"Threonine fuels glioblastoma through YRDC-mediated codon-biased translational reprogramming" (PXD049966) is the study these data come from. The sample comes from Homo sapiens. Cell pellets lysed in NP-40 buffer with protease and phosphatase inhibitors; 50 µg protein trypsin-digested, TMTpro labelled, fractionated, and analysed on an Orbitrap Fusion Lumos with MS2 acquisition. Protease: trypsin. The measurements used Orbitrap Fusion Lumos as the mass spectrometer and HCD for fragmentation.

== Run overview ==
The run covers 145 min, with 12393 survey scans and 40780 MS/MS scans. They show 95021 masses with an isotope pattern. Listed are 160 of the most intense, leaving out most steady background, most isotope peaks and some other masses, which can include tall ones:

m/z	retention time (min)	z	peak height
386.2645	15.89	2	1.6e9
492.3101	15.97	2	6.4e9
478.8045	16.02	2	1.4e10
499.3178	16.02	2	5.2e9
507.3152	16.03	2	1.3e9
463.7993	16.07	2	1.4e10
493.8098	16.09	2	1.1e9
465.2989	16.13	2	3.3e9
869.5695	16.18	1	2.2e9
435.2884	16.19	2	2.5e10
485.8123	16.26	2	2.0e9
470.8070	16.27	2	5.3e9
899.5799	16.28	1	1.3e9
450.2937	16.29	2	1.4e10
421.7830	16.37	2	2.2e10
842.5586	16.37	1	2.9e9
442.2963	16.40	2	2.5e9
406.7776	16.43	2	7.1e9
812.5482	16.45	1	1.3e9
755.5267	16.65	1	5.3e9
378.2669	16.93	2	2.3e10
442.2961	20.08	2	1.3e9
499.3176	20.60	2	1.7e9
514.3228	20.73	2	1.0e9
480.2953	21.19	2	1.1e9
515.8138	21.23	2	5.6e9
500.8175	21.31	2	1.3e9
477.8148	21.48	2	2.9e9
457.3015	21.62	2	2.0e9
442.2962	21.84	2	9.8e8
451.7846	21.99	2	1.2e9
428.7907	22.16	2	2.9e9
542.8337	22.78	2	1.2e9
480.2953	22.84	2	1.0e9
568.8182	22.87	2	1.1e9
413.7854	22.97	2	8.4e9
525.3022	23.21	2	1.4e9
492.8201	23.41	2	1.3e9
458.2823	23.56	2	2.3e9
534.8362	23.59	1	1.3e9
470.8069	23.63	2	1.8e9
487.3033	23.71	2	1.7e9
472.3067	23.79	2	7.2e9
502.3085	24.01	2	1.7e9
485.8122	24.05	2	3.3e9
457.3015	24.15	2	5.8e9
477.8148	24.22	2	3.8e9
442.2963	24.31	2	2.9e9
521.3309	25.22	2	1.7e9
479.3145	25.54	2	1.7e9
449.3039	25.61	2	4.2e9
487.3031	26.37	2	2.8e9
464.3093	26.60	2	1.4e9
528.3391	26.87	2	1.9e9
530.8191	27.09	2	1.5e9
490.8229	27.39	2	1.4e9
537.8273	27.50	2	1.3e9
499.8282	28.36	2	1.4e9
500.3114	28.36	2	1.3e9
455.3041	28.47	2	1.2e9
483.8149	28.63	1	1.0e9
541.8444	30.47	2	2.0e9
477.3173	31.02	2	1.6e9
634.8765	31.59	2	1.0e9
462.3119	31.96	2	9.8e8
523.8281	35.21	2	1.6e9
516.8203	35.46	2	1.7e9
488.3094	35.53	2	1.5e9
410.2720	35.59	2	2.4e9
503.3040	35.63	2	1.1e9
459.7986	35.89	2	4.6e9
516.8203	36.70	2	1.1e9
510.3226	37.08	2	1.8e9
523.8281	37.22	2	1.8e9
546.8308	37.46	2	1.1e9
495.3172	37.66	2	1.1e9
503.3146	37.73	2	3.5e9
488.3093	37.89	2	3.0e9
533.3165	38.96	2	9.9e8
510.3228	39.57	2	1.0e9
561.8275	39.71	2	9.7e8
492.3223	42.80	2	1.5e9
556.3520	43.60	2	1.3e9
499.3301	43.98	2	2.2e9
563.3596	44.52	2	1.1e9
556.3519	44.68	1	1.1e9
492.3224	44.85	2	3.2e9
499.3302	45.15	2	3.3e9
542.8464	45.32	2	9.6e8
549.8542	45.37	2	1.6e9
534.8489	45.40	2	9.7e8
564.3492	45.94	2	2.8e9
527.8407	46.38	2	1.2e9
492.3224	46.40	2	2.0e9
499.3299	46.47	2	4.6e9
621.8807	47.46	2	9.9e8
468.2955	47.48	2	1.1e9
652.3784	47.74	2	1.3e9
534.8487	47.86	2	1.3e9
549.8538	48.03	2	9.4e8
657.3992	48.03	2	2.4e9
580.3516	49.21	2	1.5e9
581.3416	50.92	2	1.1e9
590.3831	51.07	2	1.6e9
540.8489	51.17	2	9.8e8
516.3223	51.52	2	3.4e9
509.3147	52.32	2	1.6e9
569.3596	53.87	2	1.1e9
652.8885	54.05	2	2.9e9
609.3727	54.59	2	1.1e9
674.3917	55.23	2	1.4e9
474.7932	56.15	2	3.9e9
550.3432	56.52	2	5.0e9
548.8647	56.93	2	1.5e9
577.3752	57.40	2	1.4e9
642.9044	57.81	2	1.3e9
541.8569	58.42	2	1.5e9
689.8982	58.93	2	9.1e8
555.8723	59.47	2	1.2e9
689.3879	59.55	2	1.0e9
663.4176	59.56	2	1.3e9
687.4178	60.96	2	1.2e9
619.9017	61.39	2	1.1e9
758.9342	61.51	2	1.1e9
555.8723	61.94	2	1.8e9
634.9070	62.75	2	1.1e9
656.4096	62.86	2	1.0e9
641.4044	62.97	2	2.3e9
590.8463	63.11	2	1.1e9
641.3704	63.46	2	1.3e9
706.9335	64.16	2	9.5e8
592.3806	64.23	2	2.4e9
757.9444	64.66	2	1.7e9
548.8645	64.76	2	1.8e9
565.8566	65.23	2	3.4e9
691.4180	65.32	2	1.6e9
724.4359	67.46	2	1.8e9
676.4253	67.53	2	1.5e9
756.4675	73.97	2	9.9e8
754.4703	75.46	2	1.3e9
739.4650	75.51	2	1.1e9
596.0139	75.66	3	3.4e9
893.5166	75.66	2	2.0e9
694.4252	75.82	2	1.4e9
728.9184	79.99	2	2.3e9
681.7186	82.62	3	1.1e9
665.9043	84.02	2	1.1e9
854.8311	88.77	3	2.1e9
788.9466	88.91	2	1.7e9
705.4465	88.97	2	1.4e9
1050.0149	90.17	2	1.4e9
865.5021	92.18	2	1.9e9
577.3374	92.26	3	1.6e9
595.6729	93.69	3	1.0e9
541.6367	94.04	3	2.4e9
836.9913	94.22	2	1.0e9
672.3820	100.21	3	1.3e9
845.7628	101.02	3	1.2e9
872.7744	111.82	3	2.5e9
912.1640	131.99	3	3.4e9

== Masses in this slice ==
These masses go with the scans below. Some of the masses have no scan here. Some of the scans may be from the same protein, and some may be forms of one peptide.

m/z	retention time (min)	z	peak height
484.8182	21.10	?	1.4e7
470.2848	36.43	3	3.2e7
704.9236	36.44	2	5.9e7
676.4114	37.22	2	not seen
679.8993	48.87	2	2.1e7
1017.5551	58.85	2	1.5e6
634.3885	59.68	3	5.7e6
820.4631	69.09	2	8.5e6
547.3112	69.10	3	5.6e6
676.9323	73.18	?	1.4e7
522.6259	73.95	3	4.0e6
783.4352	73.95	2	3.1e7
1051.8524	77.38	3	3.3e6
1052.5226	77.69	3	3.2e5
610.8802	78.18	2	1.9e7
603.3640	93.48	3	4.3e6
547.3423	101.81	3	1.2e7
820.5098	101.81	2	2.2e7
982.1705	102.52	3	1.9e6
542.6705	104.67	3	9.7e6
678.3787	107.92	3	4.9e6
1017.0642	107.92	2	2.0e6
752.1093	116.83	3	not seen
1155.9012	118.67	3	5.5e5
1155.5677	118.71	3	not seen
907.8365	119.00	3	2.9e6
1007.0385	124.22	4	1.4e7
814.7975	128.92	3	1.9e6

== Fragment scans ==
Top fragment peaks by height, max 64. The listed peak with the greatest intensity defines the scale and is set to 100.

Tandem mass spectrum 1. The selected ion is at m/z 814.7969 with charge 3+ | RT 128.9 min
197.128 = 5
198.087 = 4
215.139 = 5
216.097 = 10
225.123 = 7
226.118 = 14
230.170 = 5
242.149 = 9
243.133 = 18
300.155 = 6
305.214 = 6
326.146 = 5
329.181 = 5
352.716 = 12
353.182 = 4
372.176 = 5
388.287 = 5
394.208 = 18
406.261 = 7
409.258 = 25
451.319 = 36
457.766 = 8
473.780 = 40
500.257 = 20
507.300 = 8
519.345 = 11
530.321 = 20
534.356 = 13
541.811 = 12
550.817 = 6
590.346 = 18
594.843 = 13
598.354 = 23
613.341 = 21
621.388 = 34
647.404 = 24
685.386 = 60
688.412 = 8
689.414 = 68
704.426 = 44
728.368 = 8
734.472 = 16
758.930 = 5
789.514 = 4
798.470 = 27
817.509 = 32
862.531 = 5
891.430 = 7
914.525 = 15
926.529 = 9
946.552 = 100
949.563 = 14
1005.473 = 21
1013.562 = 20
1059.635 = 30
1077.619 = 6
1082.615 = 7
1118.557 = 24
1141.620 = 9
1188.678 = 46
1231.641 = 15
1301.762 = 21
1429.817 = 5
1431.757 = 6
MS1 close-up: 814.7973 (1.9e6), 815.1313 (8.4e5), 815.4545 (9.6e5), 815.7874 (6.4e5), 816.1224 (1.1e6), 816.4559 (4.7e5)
Possible identities:
- [TMTpro]-TLQGLEIELQSQLSM[Oxidation]K[TMTpro] [50%]
- [TMTpro]-TIQGLEIELQSQLSM[Oxidation]K[TMTpro] [50%]
These differ only by I and L, which have the same mass.
Protein: Keratin, type I cytoskeletal 13 (KRT13, P13646) (or a close relative), a common contaminant
Labelled peaks, taking the likeliest candidate: b6 at 946.552 | y3 at 685.386 | b8 at 1188.678 | b4 at 704.426 | y1 at 451.319 | y3-CH4SO at 621.388 | b5 at 817.509 | b7 at 1059.635 | y4 at 798.470 | b3 at 647.404 | y2 at 598.354 | b9 at 1301.762 | y6 at 1013.562 | internal-LE at 243.133 | y4-CH4SO at 734.472 | y6-CH4SO at 949.563 | y2-CH4SO at 534.356 | b2 at 519.345 | internal-QS at 216.097 | y5 at 926.529 | internal-LQ at 242.149 | y7 at 1141.620 | b1 at 406.261 | internal-LE-H2O at 225.123 | intact tag at 305.214 | internal-GLE at 300.155 | y7-CH4SO at 1077.619 | internal-LQS at 329.181 | internal-LE-CO at 215.139 | b10 at 1429.817 | y5-CH4SO at 862.531 | internal-EIE at 372.176 | internal-QS-H2O at 198.087 | a5 at 789.514

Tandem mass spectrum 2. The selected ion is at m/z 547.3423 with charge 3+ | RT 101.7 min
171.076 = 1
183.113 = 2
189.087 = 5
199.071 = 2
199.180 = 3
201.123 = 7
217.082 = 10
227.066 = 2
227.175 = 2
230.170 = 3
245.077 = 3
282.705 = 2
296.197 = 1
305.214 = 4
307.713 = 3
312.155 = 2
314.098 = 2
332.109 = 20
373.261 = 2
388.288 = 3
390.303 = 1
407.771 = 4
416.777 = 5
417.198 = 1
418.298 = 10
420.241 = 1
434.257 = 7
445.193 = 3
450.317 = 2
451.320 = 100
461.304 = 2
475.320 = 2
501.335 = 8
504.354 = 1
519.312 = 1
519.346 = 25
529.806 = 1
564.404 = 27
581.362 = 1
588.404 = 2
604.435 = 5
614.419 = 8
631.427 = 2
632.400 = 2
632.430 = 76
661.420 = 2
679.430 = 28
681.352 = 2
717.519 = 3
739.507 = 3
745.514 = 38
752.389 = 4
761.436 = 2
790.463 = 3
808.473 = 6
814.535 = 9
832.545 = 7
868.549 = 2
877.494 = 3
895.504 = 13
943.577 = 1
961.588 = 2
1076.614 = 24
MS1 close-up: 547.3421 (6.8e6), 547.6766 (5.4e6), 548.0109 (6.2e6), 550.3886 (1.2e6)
Possible identities:
- [TMTpro]-LTLISEDIK[TMTpro] [99%]
Protein: Tyrosine-protein phosphatase non-receptor type 1 (PTPN1, P18031)
Labelled peaks: y1 at 451.320 | b3 at 632.430 | b4 at 745.514 | y3 at 679.430 | y2 at 564.404 | b2 at 519.346 | b7 at 1076.614 | internal-SED at 332.109 | y5 at 895.504 | internal-SE at 217.082 | b1 at 418.298 | b5-H2O at 814.535 | b3-H2O at 614.419 | b2-H2O at 501.335 | internal-IS at 201.123 | b5 at 832.545 | y4 at 808.473 | a3 at 604.435 | internal-SE-CO at 189.087 | intact tag at 305.214 | y5-H2O at 877.494 | internal-ISED at 445.193 | a4 at 717.519 | internal-LI-CO at 199.180 | internal-ED at 245.077 | y4-H2O at 790.463 | internal-SE-H2O at 199.071 | internal-IS-H2O at 183.113 | internal-SED-H2O at 314.098 | internal-ED-H2O at 227.066 | y3-H2O at 661.420 | y2++ at 282.705 | b6 at 961.588 | internal-LI at 227.175 | a1 at 390.303 | b6-H2O at 943.577

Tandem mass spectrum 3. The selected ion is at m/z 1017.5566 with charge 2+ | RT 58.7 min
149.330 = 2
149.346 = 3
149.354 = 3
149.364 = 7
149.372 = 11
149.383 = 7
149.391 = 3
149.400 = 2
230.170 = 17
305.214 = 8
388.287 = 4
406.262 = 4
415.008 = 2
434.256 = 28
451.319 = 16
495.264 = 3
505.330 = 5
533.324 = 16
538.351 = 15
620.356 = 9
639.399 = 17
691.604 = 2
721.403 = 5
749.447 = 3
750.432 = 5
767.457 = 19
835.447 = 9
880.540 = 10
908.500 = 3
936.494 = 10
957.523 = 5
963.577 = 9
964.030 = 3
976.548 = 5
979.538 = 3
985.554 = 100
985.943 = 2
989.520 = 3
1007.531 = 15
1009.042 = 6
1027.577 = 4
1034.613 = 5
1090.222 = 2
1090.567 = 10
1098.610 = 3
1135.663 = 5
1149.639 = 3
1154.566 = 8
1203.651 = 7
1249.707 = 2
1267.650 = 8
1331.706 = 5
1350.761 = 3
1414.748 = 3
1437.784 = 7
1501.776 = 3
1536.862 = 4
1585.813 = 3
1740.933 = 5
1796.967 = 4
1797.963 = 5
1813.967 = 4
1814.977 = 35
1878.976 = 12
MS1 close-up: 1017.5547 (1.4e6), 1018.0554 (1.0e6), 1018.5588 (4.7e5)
Possible identities:
- [TMTpro]-EVSTNTAM[Oxidation]IQTSK[TMTpro] [99%]
Protein: Keratin, type I cytoskeletal 13 (KRT13, P13646) (or a close relative), a common contaminant
Labelled peaks: precursor-CH4SO++ at 985.554 | b1 at 434.256 | y4 at 767.457 | y3 at 639.399 | y1 at 451.319 | b2 at 533.324 | y2 at 538.351 | b7 at 1007.531 | b8-CH4SO at 1090.567 | y5 at 880.540 | b6 at 936.494 | b3 at 620.356 | y6-CH4SO at 963.577 | b5 at 835.447 | b8 at 1154.566 | b9 at 1267.650 | intact tag at 305.214 | y11-CH4SO at 1437.784 | b9-CH4SO at 1203.651 | precursor-NH3++ at 1009.042 | b4 at 721.403 | b10-CH4SO at 1331.706 | a2 at 505.330 | y7-CH4SO at 1034.613 | y8-CH4SO at 1135.663 | y4-NH3 at 750.432 | y6 at 1027.577 | y12-CH4SO at 1536.862 | a1 at 406.262 | y7 at 1098.610 | y10 at 1414.748 | y11 at 1501.776 | a7 at 979.538 | y4-H2O at 749.447 | b7-H2O at 989.520 | y10-CH4SO at 1350.761 | a6 at 908.500 | y9-CH4SO at 1249.707

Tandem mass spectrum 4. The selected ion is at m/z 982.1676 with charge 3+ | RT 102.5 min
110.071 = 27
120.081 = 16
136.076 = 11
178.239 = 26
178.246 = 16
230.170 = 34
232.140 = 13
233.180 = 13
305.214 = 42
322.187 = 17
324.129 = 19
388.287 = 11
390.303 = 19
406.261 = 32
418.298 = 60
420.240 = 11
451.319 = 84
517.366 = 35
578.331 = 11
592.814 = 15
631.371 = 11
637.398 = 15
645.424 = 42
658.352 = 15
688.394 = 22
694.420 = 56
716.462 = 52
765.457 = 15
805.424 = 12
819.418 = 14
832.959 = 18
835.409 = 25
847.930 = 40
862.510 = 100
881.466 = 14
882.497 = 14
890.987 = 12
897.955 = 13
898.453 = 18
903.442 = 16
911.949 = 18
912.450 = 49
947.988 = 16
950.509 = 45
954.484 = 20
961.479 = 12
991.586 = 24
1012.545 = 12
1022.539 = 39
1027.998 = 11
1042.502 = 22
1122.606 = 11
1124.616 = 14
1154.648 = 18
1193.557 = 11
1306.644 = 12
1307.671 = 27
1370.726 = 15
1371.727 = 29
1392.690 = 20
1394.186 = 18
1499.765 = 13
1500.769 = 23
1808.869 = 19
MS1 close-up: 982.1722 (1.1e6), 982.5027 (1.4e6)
Possible identities: none found

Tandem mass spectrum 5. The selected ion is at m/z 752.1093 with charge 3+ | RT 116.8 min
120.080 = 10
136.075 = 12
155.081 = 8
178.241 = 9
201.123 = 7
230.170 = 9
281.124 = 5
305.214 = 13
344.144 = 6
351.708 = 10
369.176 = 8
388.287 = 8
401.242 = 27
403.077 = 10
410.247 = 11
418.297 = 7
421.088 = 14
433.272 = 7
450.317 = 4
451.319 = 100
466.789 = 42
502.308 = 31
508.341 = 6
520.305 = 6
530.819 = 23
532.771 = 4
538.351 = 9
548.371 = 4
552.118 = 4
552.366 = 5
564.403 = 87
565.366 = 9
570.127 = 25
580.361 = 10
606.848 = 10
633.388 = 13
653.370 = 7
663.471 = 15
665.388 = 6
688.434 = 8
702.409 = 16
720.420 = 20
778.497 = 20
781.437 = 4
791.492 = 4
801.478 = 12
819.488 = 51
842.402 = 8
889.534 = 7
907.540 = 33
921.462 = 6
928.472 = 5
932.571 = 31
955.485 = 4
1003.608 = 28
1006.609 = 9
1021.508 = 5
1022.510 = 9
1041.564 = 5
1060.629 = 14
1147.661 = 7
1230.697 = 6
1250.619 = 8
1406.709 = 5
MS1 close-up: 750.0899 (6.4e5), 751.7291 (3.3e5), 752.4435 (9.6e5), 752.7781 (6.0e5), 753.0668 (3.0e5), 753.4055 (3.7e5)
Possible identities:
- [TMTpro]-QSISVLAGSTVEDVLK[TMTpro] [99%]
Protein: Transcobalamin-2 (TCN2, P20062)
Labelled peaks: y1 at 451.319 | y2 at 564.403 | b5 at 819.488 | y5 at 907.540 | b6 at 932.571 | b7 at 1003.608 | b4 at 720.420 | y4 at 778.497 | b4-H2O at 702.409 | y3 at 663.471 | b8 at 1060.629 | intact tag at 305.214 | b3 at 633.388 | b5-H2O at 801.478 | y6 at 1006.609 | b9 at 1147.661 | internal-SI at 201.123 | b1 at 433.272 | y5-H2O at 889.534 | b10-H2O at 1230.697 | b2 at 520.305 | internal-VED at 344.144 | a5 at 791.492

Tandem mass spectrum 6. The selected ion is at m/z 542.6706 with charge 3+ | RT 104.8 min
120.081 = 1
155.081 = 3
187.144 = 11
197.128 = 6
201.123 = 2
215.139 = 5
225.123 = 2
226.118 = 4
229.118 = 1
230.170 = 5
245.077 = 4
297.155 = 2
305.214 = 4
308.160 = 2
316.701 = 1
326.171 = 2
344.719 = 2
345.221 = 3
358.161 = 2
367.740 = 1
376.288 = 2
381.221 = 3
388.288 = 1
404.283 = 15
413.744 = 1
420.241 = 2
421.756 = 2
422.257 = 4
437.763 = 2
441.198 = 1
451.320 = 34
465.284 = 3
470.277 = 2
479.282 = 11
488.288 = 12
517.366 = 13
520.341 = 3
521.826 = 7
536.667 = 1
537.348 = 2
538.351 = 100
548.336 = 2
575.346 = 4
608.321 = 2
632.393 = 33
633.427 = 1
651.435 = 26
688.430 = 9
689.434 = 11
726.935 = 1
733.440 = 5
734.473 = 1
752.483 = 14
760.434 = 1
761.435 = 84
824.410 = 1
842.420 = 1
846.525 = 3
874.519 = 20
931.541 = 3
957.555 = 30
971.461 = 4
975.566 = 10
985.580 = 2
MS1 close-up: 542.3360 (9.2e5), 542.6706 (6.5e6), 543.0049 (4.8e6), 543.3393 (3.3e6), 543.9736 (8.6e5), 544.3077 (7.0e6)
Possible identities:
- [TMTpro]-VLDELTLSK[TMTpro] [99%]
Protein: Keratin, type I cytoskeletal 13 (KRT13, P13646) (or a close relative), a common contaminant
Labelled peaks: y2 at 538.351 | b4 at 761.435 | y1 at 451.320 | b3 at 632.393 | b6-H2O at 957.555 | y3 at 651.435 | b5 at 874.519 | b1 at 404.283 | y4 at 752.483 | b2 at 517.366 | internal-LT-CO at 187.144 | b6 at 975.566 | internal-LT-H2O at 197.128 | internal-LT at 215.139 | a4 at 733.440 | internal-DE at 245.077 | intact tag at 305.214 | a5 at 846.525 | y2-H2O at 520.341 | a1 at 376.288 | internal-LDE at 358.161 | internal-LS at 201.123 | internal-LD at 229.118 | y4-H2O++ at 367.740 | precursor-H2O+++ at 536.667 | y3-H2O at 633.427 | y4-H2O at 734.473

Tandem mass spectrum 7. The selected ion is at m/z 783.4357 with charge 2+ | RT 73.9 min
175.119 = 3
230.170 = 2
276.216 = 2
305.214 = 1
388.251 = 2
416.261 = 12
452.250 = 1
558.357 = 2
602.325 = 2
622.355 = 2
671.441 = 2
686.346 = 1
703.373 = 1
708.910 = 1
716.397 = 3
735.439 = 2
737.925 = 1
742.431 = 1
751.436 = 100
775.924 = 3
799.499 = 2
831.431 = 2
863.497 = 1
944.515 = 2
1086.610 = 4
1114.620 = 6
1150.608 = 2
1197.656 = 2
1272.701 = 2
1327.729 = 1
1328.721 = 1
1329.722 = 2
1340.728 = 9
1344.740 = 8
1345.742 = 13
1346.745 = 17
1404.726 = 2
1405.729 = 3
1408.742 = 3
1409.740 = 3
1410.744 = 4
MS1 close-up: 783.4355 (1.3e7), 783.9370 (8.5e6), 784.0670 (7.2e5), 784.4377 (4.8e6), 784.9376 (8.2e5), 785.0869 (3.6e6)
Possible identities:
- [TMTpro]-M[Oxidation]GLIQTADQLR [99%]
Protein: Tyrosine-protein phosphatase non-receptor type 1 (PTPN1, P18031)
Labelled peaks: precursor-CH4SO++ at 751.436 | y3 at 416.261 | y10 at 1114.620 | b8-CH4SO at 1086.610 | y1 at 175.119 | y8 at 944.515 | b4-CH4SO at 671.441 | b3-CH4SO at 558.357 | b3 at 622.355 | b4 at 735.439 | b5-CH4SO at 799.499 | b8 at 1150.608 | y5 at 602.325 | y7 at 831.431 | intact tag at 305.214 | y6 at 703.373 | b1 at 452.250 | y6-NH3 at 686.346 | b5 at 863.497

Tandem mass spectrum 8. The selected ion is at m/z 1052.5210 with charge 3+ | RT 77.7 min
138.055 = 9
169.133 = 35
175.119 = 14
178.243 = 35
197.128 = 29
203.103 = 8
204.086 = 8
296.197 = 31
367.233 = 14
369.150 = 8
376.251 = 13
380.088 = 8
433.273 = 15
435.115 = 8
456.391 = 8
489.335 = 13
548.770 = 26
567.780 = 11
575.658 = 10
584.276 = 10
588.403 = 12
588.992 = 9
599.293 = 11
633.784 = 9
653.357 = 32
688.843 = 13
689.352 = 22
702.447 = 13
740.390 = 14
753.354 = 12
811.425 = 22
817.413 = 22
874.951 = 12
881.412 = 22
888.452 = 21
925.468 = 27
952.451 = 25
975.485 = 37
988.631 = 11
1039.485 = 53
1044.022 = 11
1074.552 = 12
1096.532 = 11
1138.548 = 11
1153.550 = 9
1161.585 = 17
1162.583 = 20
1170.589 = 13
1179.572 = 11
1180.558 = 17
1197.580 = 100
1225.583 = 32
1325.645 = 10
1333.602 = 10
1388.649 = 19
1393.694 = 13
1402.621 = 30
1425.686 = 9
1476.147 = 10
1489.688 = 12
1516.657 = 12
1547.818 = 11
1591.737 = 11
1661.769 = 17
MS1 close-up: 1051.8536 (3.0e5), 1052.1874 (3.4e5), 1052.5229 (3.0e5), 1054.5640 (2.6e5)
Possible identities:
- [TMTpro]-QGYSANNGTPVVATTYSVSAQSSM[Oxidation]SGIR at M+2 [99%]
Protein: Diphosphoinositol polyphosphate phosphohydrolase 1 (NUDT3, O95989)
Labelled peaks: b9 at 1197.580 | y10 at 1039.485 | y10-CH4SO at 975.485 | internal-PV-CO at 169.133 | y12 at 1225.583 | b3 at 653.357 | internal-PVV at 296.197 | internal-PV at 197.128 | b6 at 925.468 | y9 at 952.451 | y8 at 881.412 | y7-CH4SO at 689.352 | y8-CH4SO at 817.413 | b5 at 811.425 | y9-CH4SO at 888.452 | y12-CH4SO iso1 at 1162.583 | y13 at 1388.649 | y12-CH4SO at 1161.585 | y16 at 1661.769 | b9-NH3 at 1180.558 | b1 at 433.273 | b4 at 740.390 | internal-PVVA at 367.233 | y1 at 175.119 | b11 at 1393.694 | y7 at 753.354 | y14 at 1489.688 | y11-CH4SO at 1074.552 | b9-H2O at 1179.572 | y11 at 1138.548 | b8 at 1096.532 | y14-CH4SO at 1425.686 | internal-TT at 203.103

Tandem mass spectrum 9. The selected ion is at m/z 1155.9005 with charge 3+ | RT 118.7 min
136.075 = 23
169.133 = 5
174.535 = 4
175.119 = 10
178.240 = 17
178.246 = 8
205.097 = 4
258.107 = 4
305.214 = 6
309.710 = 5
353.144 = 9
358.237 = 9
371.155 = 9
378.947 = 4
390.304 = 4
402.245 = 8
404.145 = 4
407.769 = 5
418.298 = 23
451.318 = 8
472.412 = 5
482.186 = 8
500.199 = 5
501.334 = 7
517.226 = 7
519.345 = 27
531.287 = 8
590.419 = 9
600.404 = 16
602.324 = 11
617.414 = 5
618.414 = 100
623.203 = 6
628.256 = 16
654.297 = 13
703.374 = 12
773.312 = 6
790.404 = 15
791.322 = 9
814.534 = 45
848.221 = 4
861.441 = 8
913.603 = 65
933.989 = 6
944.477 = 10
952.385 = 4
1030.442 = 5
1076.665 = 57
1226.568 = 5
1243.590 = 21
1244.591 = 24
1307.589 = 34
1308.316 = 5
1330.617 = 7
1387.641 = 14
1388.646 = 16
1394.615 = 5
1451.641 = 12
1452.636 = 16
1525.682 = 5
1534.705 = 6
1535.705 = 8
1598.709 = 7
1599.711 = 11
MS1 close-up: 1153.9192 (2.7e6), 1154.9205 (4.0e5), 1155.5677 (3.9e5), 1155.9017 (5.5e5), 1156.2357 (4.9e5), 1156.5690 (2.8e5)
Possible identities:
- [TMTpro]-LTVPVVYPDGTEQYFGSPSDM[Oxidation]ASTAENIR at M+1 [98%]
Protein: SEC14 domain and spectrin repeat-containing protein 1 (SESTD1, Q86VW0)
Labelled peaks: b3 at 618.414 | b6 at 913.603 | b7 at 1076.665 | b5 at 814.534 | y12 at 1307.589 | b2 at 519.345 | y12-CH4SO iso1 at 1244.591 | b1 at 418.298 | Imm-Y at 136.075 | y12-CH4SO at 1243.590 | y14 iso1 at 1452.636 | b3-H2O at 600.404 | internal-PDGTEQ at 628.256 | y14-CH4SO iso1 at 1388.646 | y7 at 790.404 | y14-CH4SO at 1387.641 | y12++ at 654.297 | y14 at 1451.641 | y6 at 703.374 | y5 at 602.324 | y15 iso1 at 1599.711 | y1 at 175.119 | y9-CH4SO at 944.477 | internal-PDGT at 371.155 | a3 at 590.419 | y4 at 531.287 | y15-CH4SO iso1 at 1535.705 | y8 at 861.441 | y3 at 402.245 | b2-H2O at 501.334 | y15 at 1598.709 | y13-CH4SO at 1330.617 | y15-CH4SO at 1534.705 | intact tag at 305.214 | y13 at 1394.615 | internal-PDGTE at 500.199 | internal-EQ at 258.107 | a1 at 390.304 | internal-FG at 205.097

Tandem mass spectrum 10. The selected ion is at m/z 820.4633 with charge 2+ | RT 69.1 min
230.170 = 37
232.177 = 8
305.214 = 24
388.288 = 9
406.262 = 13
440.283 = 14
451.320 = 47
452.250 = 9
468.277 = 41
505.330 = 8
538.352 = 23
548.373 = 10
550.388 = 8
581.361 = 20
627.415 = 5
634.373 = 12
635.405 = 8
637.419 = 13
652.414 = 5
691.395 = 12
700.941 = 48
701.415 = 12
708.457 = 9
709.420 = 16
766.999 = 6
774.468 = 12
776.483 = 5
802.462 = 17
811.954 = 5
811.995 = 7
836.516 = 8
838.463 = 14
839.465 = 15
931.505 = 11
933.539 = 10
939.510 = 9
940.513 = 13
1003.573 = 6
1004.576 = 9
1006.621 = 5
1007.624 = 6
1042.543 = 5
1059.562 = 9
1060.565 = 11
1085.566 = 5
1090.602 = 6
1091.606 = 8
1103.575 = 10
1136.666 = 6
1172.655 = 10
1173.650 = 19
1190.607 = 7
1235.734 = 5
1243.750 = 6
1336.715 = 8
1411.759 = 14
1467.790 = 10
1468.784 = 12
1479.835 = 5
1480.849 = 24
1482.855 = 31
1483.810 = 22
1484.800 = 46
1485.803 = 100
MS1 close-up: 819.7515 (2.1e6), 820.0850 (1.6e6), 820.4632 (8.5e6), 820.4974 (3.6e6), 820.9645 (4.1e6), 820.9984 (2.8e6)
Possible identities:
- [TMTpro]-YLQETYSK[TMTpro] [99%]
Protein: Ubiquitin-conjugating enzyme E2 C (UBE2C, O00762)
Labelled peaks: y1 at 451.320 | b1 at 468.277 | intact tag at 305.214 | y2 at 538.352 | b2 at 581.361 | y4 at 802.462 | b3 at 709.420 | b4 iso1 at 839.465 | a1 at 440.283 | b4 at 838.463 | y3 at 701.415 | y5 at 931.505 | y6 iso1 at 1060.565 | y7 at 1172.655 | y6 at 1059.562 | b5 at 939.510 | precursor-NH3++ at 811.954 | y6-NH3 at 1042.543

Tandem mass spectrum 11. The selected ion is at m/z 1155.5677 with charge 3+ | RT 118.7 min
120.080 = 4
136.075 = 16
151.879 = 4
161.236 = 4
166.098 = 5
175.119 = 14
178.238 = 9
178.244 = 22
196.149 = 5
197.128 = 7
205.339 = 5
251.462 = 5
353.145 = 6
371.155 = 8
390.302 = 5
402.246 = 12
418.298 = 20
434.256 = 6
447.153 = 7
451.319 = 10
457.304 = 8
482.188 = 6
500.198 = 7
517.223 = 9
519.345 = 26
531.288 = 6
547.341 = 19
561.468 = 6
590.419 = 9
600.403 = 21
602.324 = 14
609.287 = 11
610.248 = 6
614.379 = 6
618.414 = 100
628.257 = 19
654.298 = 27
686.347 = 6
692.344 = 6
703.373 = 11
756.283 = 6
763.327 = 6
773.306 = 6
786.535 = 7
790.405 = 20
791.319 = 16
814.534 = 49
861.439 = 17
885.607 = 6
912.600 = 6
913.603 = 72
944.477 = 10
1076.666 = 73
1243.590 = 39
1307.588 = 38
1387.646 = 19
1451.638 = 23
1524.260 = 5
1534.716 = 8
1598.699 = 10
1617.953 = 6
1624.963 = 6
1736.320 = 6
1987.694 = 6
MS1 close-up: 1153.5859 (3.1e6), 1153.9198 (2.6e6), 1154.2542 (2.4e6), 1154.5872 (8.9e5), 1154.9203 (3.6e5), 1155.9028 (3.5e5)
Possible identities:
- [TMTpro]-LTVPVVYPDGTEQYFGSPSDM[Oxidation]ASTAENIR [99%]
Protein: SEC14 domain and spectrin repeat-containing protein 1 (SESTD1, Q86VW0)
Labelled peaks: b3 at 618.414 | b7 at 1076.666 | b6 at 913.603 | b5 at 814.534 | y12-CH4SO at 1243.590 | y12 at 1307.588 | y12++ at 654.298 | b2 at 519.345 | y14 at 1451.638 | b3-H2O at 600.403 | b1 at 418.298 | y7 at 790.405 | internal-PDGTEQ at 628.257 | y14-CH4SO at 1387.646 | y8 at 861.439 | Imm-Y at 136.075 | y5 at 602.324 | y1 at 175.119 | y3 at 402.246 | y6 at 703.373 | y9-CH4SO at 944.477 | y15 at 1598.699 | a3 at 590.419 | y15-CH4SO at 1534.716 | internal-PDGT at 371.155 | a5 at 786.535 | internal-PDGTE at 500.198 | internal-VP at 197.128 | internal-PSDM[Oxidation] at 447.153 | a6 at 885.607 | y4 at 531.288 | y6-NH3 at 686.347 | a1 at 390.302 | Imm-F at 120.080

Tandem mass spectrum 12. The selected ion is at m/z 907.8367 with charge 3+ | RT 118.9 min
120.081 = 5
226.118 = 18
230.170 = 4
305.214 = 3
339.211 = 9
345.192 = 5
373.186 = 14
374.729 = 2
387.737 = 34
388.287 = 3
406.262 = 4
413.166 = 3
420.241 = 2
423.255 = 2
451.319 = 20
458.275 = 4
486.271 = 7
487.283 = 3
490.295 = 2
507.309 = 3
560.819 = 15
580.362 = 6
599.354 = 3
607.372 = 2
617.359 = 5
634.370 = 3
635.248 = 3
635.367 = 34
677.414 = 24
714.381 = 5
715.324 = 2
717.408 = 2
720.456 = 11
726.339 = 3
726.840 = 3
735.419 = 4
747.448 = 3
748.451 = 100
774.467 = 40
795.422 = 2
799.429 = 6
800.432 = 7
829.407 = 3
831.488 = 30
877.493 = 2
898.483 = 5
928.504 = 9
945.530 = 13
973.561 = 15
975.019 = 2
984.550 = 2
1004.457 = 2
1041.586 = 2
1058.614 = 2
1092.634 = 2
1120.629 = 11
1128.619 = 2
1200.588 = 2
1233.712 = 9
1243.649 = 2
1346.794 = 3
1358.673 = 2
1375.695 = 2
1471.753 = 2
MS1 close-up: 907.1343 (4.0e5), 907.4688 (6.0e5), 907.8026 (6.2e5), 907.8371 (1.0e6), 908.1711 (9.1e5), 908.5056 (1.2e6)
Possible identities:
- [TMTpro]-TTQIPQFILDDSLNGPPEK[TMTpro] [99%]
Protein: Putative ATP-dependent RNA helicase DHX57 (DHX57, Q6P158)
Labelled peaks: b4 at 748.451 | y4 at 774.467 | y4++ at 387.737 | b3 at 635.367 | y5 at 831.488 | y3 at 677.414 | y1 at 451.319 | internal-PQ at 226.118 | b6 at 973.561 | internal-PQF at 373.186 | y6 at 945.530 | b7 at 1120.629 | a4 at 720.456 | b8 at 1233.712 | y6-NH3 at 928.504 | y3++ at 339.211 | internal-IPQF at 486.271 | y2 at 580.362 | Imm-F at 120.081 | b3-H2O at 617.359 | internal-PQFILD at 714.381 | b1 at 406.262 | intact tag at 305.214 | internal-PQFIL at 599.354 | b9 at 1346.794 | b2 at 507.309 | a3 at 607.372 | y10-NH3 at 1358.673 | a7 at 1092.634 | y11-NH3 at 1471.753 | y9-NH3 at 1243.649 | y7-NH3 at 1041.586 | y8-NH3 at 1128.619 | y7 at 1058.614 | y10 at 1375.695

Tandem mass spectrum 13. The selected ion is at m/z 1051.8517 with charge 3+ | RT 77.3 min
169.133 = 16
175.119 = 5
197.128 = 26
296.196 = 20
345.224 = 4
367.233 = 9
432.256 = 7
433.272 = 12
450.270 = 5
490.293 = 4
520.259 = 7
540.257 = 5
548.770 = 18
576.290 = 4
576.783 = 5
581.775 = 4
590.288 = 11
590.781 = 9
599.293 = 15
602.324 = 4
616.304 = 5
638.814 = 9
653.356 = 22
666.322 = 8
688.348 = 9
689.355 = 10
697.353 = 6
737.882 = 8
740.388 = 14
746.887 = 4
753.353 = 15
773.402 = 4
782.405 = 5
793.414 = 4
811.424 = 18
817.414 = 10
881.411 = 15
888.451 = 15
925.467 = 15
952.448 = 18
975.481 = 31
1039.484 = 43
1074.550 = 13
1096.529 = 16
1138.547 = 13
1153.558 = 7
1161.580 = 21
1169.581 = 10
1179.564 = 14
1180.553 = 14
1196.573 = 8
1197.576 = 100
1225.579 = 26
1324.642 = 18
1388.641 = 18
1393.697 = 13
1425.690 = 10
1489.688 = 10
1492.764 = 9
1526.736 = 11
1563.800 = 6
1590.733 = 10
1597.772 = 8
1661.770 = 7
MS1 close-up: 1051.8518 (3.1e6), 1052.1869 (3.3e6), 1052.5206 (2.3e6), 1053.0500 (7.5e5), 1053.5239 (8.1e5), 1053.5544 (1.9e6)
Possible identities:
- [TMTpro]-QGYSANNGTPVVATTYSVSAQSSM[Oxidation]SGIR [99%]
Protein: Diphosphoinositol polyphosphate phosphohydrolase 1 (NUDT3, O95989)
Labelled peaks: b9 at 1197.576 | y10 at 1039.484 | y10-CH4SO at 975.481 | internal-PV at 197.128 | y12 at 1225.579 | b3 at 653.356 | y12-CH4SO at 1161.580 | internal-PVV at 296.196 | y13 at 1388.641 | y9 at 952.448 | y13-CH4SO at 1324.642 | b5 at 811.424 | b8 at 1096.529 | internal-PV-CO at 169.133 | b6 at 925.467 | y7 at 753.353 | y9-CH4SO at 888.451 | y8 at 881.411 | b9-H2O at 1179.564 | b9-NH3 at 1180.553 | b4 at 740.388 | y11 at 1138.547 | b11 at 1393.697 | y11-CH4SO at 1074.550 | b1 at 433.272 | y15-CH4SO at 1526.736 | y14-CH4SO at 1425.690 | y14 at 1489.688 | a9 at 1169.581 | y15 at 1590.733 | y7-CH4SO at 689.355 | y8-CH4SO at 817.414 | internal-PVVA at 367.233 | b12 at 1492.764 | y16-CH4SO at 1597.772 | y6 at 666.322 | y16 at 1661.770 | y4 at 432.256 | b13 at 1563.800 | y1 at 175.119 | b2 at 490.293 | y6-CH4SO at 602.324 | b5-H2O at 793.414 | y3 at 345.224

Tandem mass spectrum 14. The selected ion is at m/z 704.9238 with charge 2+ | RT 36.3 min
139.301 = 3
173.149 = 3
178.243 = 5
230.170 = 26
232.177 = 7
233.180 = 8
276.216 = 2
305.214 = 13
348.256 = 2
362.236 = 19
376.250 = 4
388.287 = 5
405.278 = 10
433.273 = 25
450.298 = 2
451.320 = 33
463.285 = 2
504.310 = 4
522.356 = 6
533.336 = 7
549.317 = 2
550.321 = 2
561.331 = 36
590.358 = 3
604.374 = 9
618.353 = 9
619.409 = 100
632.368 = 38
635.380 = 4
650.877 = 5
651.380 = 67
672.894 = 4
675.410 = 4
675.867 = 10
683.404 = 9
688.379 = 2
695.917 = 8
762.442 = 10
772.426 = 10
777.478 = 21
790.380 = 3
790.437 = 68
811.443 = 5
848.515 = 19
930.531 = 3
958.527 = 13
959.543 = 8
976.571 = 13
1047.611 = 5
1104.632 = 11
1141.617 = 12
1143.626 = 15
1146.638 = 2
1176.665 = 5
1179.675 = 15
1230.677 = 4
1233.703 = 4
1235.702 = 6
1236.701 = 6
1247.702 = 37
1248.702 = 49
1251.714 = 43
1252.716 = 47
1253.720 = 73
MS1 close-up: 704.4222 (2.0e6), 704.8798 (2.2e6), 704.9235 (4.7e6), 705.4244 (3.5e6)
Possible identities:
- [TMTpro]-GAQAASPAK[TMTpro] [99%]
Protein: Tyrosine-protein phosphatase non-receptor type 1 (PTPN1, P18031)
Labelled peaks: y3 at 619.409 | b6 at 790.437 | b4 at 632.368 | b3 at 561.331 | y1 at 451.320 | b2 at 433.273 | y5 at 777.478 | y6 at 848.515 | b1 at 362.236 | b8 at 958.527 | intact tag at 305.214 | y7 at 976.571 | b6-H2O at 772.426 | a6 at 762.442 | a2 at 405.278 | a4 at 604.374 | y7-NH3 at 959.543 | precursor-H2O++ at 695.917 | a3 at 533.336 | y2 at 522.356 | y8 at 1047.611 | a8 at 930.531

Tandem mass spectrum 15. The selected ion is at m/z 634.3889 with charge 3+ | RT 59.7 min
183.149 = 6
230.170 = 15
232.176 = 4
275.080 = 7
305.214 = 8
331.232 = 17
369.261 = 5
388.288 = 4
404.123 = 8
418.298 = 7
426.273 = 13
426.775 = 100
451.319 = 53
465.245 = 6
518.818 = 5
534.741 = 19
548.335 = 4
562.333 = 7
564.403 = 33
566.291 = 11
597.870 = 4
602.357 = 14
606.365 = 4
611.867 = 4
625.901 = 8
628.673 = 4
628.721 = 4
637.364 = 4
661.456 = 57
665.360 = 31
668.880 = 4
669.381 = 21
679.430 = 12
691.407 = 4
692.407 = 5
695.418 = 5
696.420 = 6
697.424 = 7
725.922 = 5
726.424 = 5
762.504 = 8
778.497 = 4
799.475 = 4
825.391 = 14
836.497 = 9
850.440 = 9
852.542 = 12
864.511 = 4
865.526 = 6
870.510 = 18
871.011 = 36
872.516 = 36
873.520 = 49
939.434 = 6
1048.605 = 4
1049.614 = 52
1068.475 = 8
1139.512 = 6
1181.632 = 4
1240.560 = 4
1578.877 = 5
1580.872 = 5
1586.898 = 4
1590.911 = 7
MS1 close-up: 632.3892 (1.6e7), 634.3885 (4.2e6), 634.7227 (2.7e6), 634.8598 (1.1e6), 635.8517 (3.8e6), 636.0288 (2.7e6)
Possible identities:
- [TMTpro]-K[TMTpro]DPSSVDIK[TMTpro] [99%]
Protein: Tyrosine-protein phosphatase non-receptor type 1 (PTPN1, P18031)
Labelled peaks: b2++ at 426.775 | y1 at 451.319 | y7 at 1049.614 | y2 at 564.403 | b7++ at 669.381 | b2 at 852.542 | y3 at 679.430 | intact tag at 305.214 | b5++ at 562.333 | y5 at 865.526 | b8++ iso1 at 726.424 | b4++ at 518.818 | b8++ at 725.922 | b1++ at 369.261 | b6++ at 611.867 | y4 at 778.497

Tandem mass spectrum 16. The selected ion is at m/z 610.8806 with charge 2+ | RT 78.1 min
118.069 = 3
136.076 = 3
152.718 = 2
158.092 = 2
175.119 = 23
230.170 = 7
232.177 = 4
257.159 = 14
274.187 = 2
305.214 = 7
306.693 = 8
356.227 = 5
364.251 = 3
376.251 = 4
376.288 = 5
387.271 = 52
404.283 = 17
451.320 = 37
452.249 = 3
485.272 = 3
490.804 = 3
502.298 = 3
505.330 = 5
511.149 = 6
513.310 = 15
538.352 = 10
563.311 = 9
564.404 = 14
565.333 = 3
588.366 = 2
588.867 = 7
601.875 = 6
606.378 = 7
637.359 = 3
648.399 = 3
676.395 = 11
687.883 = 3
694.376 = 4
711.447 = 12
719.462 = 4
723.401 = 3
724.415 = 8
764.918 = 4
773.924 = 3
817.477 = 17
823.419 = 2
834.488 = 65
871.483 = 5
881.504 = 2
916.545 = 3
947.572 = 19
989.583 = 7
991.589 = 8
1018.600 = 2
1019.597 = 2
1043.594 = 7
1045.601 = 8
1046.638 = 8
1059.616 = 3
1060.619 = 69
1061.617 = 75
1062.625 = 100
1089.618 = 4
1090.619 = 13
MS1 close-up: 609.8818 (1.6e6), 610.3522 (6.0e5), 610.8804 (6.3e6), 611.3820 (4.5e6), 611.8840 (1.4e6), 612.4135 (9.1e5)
Possible identities:
- [TMTpro]-VTVTELVR [60%]
- [TMTpro]-VTVTEVLR [10%]
The peaks leave doubt about the order of one residue pair.
Labelled peaks, taking the likeliest candidate: b5 at 834.488 | y3 at 387.271 | y1 at 175.119 | b6 at 947.572 | b1 at 404.283 | y7 at 817.477 | y2-NH3 at 257.159 | b7 at 1046.638 | intact tag at 305.214 | precursor-H2O++ at 601.875 | a1 at 376.288 | b2 at 505.330 | y1-NH3 at 158.092 | y2 at 274.187

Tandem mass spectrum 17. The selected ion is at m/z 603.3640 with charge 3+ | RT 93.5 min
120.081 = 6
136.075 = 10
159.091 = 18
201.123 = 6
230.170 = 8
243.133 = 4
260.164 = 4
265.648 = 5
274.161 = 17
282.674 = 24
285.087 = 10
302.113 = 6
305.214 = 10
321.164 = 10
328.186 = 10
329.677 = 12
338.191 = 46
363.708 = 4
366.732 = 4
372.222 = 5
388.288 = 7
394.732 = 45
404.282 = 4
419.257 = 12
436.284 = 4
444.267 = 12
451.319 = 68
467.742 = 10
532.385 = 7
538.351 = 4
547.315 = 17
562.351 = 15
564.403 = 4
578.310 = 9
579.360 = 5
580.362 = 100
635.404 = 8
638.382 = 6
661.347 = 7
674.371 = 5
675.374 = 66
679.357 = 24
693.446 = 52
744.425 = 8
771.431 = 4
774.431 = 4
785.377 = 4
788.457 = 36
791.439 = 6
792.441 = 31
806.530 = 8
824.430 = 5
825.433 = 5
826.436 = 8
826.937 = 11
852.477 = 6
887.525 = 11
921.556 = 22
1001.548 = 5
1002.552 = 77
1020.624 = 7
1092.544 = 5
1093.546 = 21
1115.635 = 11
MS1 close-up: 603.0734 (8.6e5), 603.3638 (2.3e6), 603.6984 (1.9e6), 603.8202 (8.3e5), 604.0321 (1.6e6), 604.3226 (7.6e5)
Possible identities:
- [TMTpro]-NQQLVDIIEK[TMTpro] [99%]
Protein: Proteasome activator complex subunit 3 (PSME3, P61289)
Labelled peaks: y2 at 580.362 | b6 at 1002.552 | y1 at 451.319 | b3 at 675.374 | y3 at 693.446 | b4 at 788.457 | y5 at 921.556 | b2 at 547.315 | y2-H2O at 562.351 | b1 at 419.257 | b5 at 887.525 | b7 at 1115.635 | internal-LVD at 328.186 | intact tag at 305.214 | y4 at 806.530 | y6 at 1020.624 | internal-IE at 243.133 | b4-NH3 at 771.431

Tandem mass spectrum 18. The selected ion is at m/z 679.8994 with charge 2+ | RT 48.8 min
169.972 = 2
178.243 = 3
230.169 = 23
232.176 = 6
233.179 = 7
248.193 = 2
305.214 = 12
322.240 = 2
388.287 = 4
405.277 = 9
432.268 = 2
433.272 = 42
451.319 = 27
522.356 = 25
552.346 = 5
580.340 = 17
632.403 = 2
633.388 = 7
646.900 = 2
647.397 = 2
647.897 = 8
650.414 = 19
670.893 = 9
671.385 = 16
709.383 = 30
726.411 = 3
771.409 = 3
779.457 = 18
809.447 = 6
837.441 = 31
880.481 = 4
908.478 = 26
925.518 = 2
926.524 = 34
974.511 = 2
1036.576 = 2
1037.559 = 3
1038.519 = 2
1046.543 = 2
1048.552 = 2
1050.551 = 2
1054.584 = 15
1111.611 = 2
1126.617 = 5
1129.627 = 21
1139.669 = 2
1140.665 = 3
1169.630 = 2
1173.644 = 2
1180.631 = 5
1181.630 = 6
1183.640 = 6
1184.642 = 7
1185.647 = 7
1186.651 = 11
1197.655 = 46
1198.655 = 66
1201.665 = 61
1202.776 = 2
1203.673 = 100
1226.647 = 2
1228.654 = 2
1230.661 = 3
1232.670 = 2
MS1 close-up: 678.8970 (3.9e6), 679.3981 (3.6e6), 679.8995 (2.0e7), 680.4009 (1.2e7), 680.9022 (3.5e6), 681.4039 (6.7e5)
Possible identities: none found

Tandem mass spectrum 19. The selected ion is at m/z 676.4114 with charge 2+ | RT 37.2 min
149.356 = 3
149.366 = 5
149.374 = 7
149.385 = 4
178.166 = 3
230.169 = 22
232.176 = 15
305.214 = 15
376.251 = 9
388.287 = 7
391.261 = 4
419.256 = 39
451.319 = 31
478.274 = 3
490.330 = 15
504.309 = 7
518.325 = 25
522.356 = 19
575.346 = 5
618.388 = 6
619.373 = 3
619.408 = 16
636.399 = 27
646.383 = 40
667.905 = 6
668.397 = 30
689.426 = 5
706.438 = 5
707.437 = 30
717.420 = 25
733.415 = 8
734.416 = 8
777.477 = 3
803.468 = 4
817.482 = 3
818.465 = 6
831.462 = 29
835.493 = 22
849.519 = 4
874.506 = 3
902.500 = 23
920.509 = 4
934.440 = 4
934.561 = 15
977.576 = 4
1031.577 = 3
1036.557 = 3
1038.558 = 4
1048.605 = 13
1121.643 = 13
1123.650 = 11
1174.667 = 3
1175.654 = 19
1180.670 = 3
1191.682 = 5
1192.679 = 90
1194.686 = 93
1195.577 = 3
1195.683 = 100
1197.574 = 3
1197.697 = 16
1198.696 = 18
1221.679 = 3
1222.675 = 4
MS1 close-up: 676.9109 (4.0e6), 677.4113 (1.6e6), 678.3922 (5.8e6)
Relative to scan 14, this peptide measures about 57.02 Da lighter. Recurring here: scan 14's y1, y2, y3 and y5. Shifted by that mass: scan 14's b2 to 376.251 (b1 here), b3 to 504.309 (b2 here), b4 to 575.346 (b3 here), b6 to 733.415 (b5 here).
Possible identities:
- [TMTpro]-AQAASPAK[TMTpro] [99%]
Protein: Tyrosine-protein phosphatase non-receptor type 1 (PTPN1, P18031)
Labelled peaks: b4 at 646.383 | y1 at 451.319 | y2 at 522.356 | y3 at 619.408 | intact tag at 305.214 | b1 at 376.251 | b5 at 733.415 | b2 at 504.309 | precursor-NH3++ at 667.905 | a4 at 618.388 | b3 at 575.346 | y4 at 706.438 | y5 at 777.477

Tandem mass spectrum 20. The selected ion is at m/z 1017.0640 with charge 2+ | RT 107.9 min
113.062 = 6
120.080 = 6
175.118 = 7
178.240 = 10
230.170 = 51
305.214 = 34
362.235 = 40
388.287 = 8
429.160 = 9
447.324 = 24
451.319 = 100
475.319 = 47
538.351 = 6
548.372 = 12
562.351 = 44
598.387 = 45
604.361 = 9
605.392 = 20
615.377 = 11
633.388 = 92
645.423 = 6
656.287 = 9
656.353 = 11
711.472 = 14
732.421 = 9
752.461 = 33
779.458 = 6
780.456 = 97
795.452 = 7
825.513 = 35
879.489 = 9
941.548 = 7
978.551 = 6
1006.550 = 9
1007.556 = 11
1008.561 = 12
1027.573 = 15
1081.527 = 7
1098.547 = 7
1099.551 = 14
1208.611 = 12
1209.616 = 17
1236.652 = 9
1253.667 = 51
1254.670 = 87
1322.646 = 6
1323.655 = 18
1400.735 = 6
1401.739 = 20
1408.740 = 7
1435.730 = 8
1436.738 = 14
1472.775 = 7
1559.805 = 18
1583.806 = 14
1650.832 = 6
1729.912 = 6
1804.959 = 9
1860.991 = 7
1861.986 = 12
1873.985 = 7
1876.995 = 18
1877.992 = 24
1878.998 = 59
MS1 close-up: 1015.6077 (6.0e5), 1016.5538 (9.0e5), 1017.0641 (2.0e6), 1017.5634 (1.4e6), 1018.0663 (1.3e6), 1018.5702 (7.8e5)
Possible identities:
- [TMTpro]-GISAFPESDNLFK[TMTpro] [99%]
Protein: Ubiquitin-conjugating enzyme E2 C (UBE2C, O00762)
Labelled peaks: y1 at 451.319 | b5 at 780.456 | b4 at 633.388 | y8 at 1253.667 | b2 at 475.319 | y2 at 598.387 | b3 at 562.351 | b1 at 362.235 | y4 at 825.513 | intact tag at 305.214 | a5 at 752.461 | a2 at 447.324 | a4 at 605.392 | b9 iso1 at 1209.616 | y6 at 1027.573 | y3 at 711.472 | b7 iso2 at 1008.561 | b9 at 1208.611 | b7 iso1 at 1007.556 | b4-H2O at 615.377 | y8-NH3 at 1236.652 | internal-PESD at 429.160 | internal-PESDNL at 656.287 | b7 at 1006.550 | b11 at 1435.730 | b10 at 1322.646 | Imm-F at 120.080 | y9 at 1400.735
Probably co-isolated: [TMTpro]-ALDQFVNFSEQK[TMTpro]/2 at m/z 1017.56, with b3 at 604.361 | b4 at 732.421 | y4 at 795.452 | b5 at 879.489 | b6 at 978.551 | b11 at 1583.806

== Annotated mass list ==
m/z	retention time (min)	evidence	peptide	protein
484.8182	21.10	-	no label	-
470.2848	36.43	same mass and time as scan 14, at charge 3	[TMTpro]-GAQAASPAK[TMTpro]	PTPN1
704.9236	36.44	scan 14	[TMTpro]-GAQAASPAK[TMTpro]	PTPN1
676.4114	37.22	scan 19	[TMTpro]-AQAASPAK[TMTpro]	PTPN1
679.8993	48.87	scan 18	no label	-
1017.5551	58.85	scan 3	[TMTpro]-EVSTNTAM[Oxidation]IQTSK[TMTpro]	KRT13 (or a close relative), a contaminant
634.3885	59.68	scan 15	[TMTpro]-K[TMTpro]DPSSVDIK[TMTpro]	PTPN1
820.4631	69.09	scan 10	[TMTpro]-YLQETYSK[TMTpro]	UBE2C
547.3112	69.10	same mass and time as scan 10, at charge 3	[TMTpro]-YLQETYSK[TMTpro]	UBE2C
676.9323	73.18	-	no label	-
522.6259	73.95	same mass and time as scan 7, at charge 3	[TMTpro]-M[Oxidation]GLIQTADQLR	PTPN1
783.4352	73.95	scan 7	[TMTpro]-M[Oxidation]GLIQTADQLR	PTPN1
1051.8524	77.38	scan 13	[TMTpro]-QGYSANNGTPVVATTYSVSAQSSM[Oxidation]SGIR	NUDT3
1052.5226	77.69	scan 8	[TMTpro]-QGYSANNGTPVVATTYSVSAQSSM[Oxidation]SGIR at M+2	NUDT3
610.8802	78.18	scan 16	[TMTpro]-VTVTELVR (uncertain)	-
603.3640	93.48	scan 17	[TMTpro]-NQQLVDIIEK[TMTpro]	PSME3
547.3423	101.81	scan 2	[TMTpro]-LTLISEDIK[TMTpro]	PTPN1
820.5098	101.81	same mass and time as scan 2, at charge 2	[TMTpro]-LTLISEDIK[TMTpro]	PTPN1
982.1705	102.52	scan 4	no label	-
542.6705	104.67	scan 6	[TMTpro]-VLDELTLSK[TMTpro]	KRT13 (or a close relative), a contaminant
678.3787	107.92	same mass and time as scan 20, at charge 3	[TMTpro]-GISAFPESDNLFK[TMTpro]	UBE2C
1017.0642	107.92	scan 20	[TMTpro]-GISAFPESDNLFK[TMTpro]	UBE2C
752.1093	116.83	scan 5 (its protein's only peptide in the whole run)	[TMTpro]-QSISVLAGSTVEDVLK[TMTpro]	TCN2 (rests on one peptide)
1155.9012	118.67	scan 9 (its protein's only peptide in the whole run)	[TMTpro]-LTVPVVYPDGTEQYFGSPSDM[Oxidation]ASTAENIR at M+1	SESTD1 (rests on one peptide)
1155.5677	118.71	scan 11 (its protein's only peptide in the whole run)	[TMTpro]-LTVPVVYPDGTEQYFGSPSDM[Oxidation]ASTAENIR	SESTD1 (rests on one peptide)
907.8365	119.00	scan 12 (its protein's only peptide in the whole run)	[TMTpro]-TTQIPQFILDDSLNGPPEK[TMTpro]	DHX57 (rests on one peptide)
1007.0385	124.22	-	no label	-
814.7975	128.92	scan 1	[TMTpro]-TLQGLEIELQSQLSM[Oxidation]K[TMTpro] (I or L uncertain)	KRT13 (or a close relative), a contaminant

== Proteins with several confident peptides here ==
- Scans 1, 3 and 6: 3 peptides of Keratin, type I cytoskeletal 13 (KRT13, P13646), a common contaminant. These scans cover residues 214-222, 306-318 and 327-342 of its 458 residues. 1 of the peptides could also come from a close relative.
- Scans 2, 7, 14, 15 and 19: 5 peptides of Tyrosine-protein phosphatase non-receptor type 1 (PTPN1, P18031). These scans cover residues 142-150, 239-247, 258-268 and 381-389 of its 435 residues.
- Scans 10 and 20: 2 peptides of Ubiquitin-conjugating enzyme E2 C (UBE2C, O00762). These scans cover residues 49-61 and 165-172 of its 179 residues.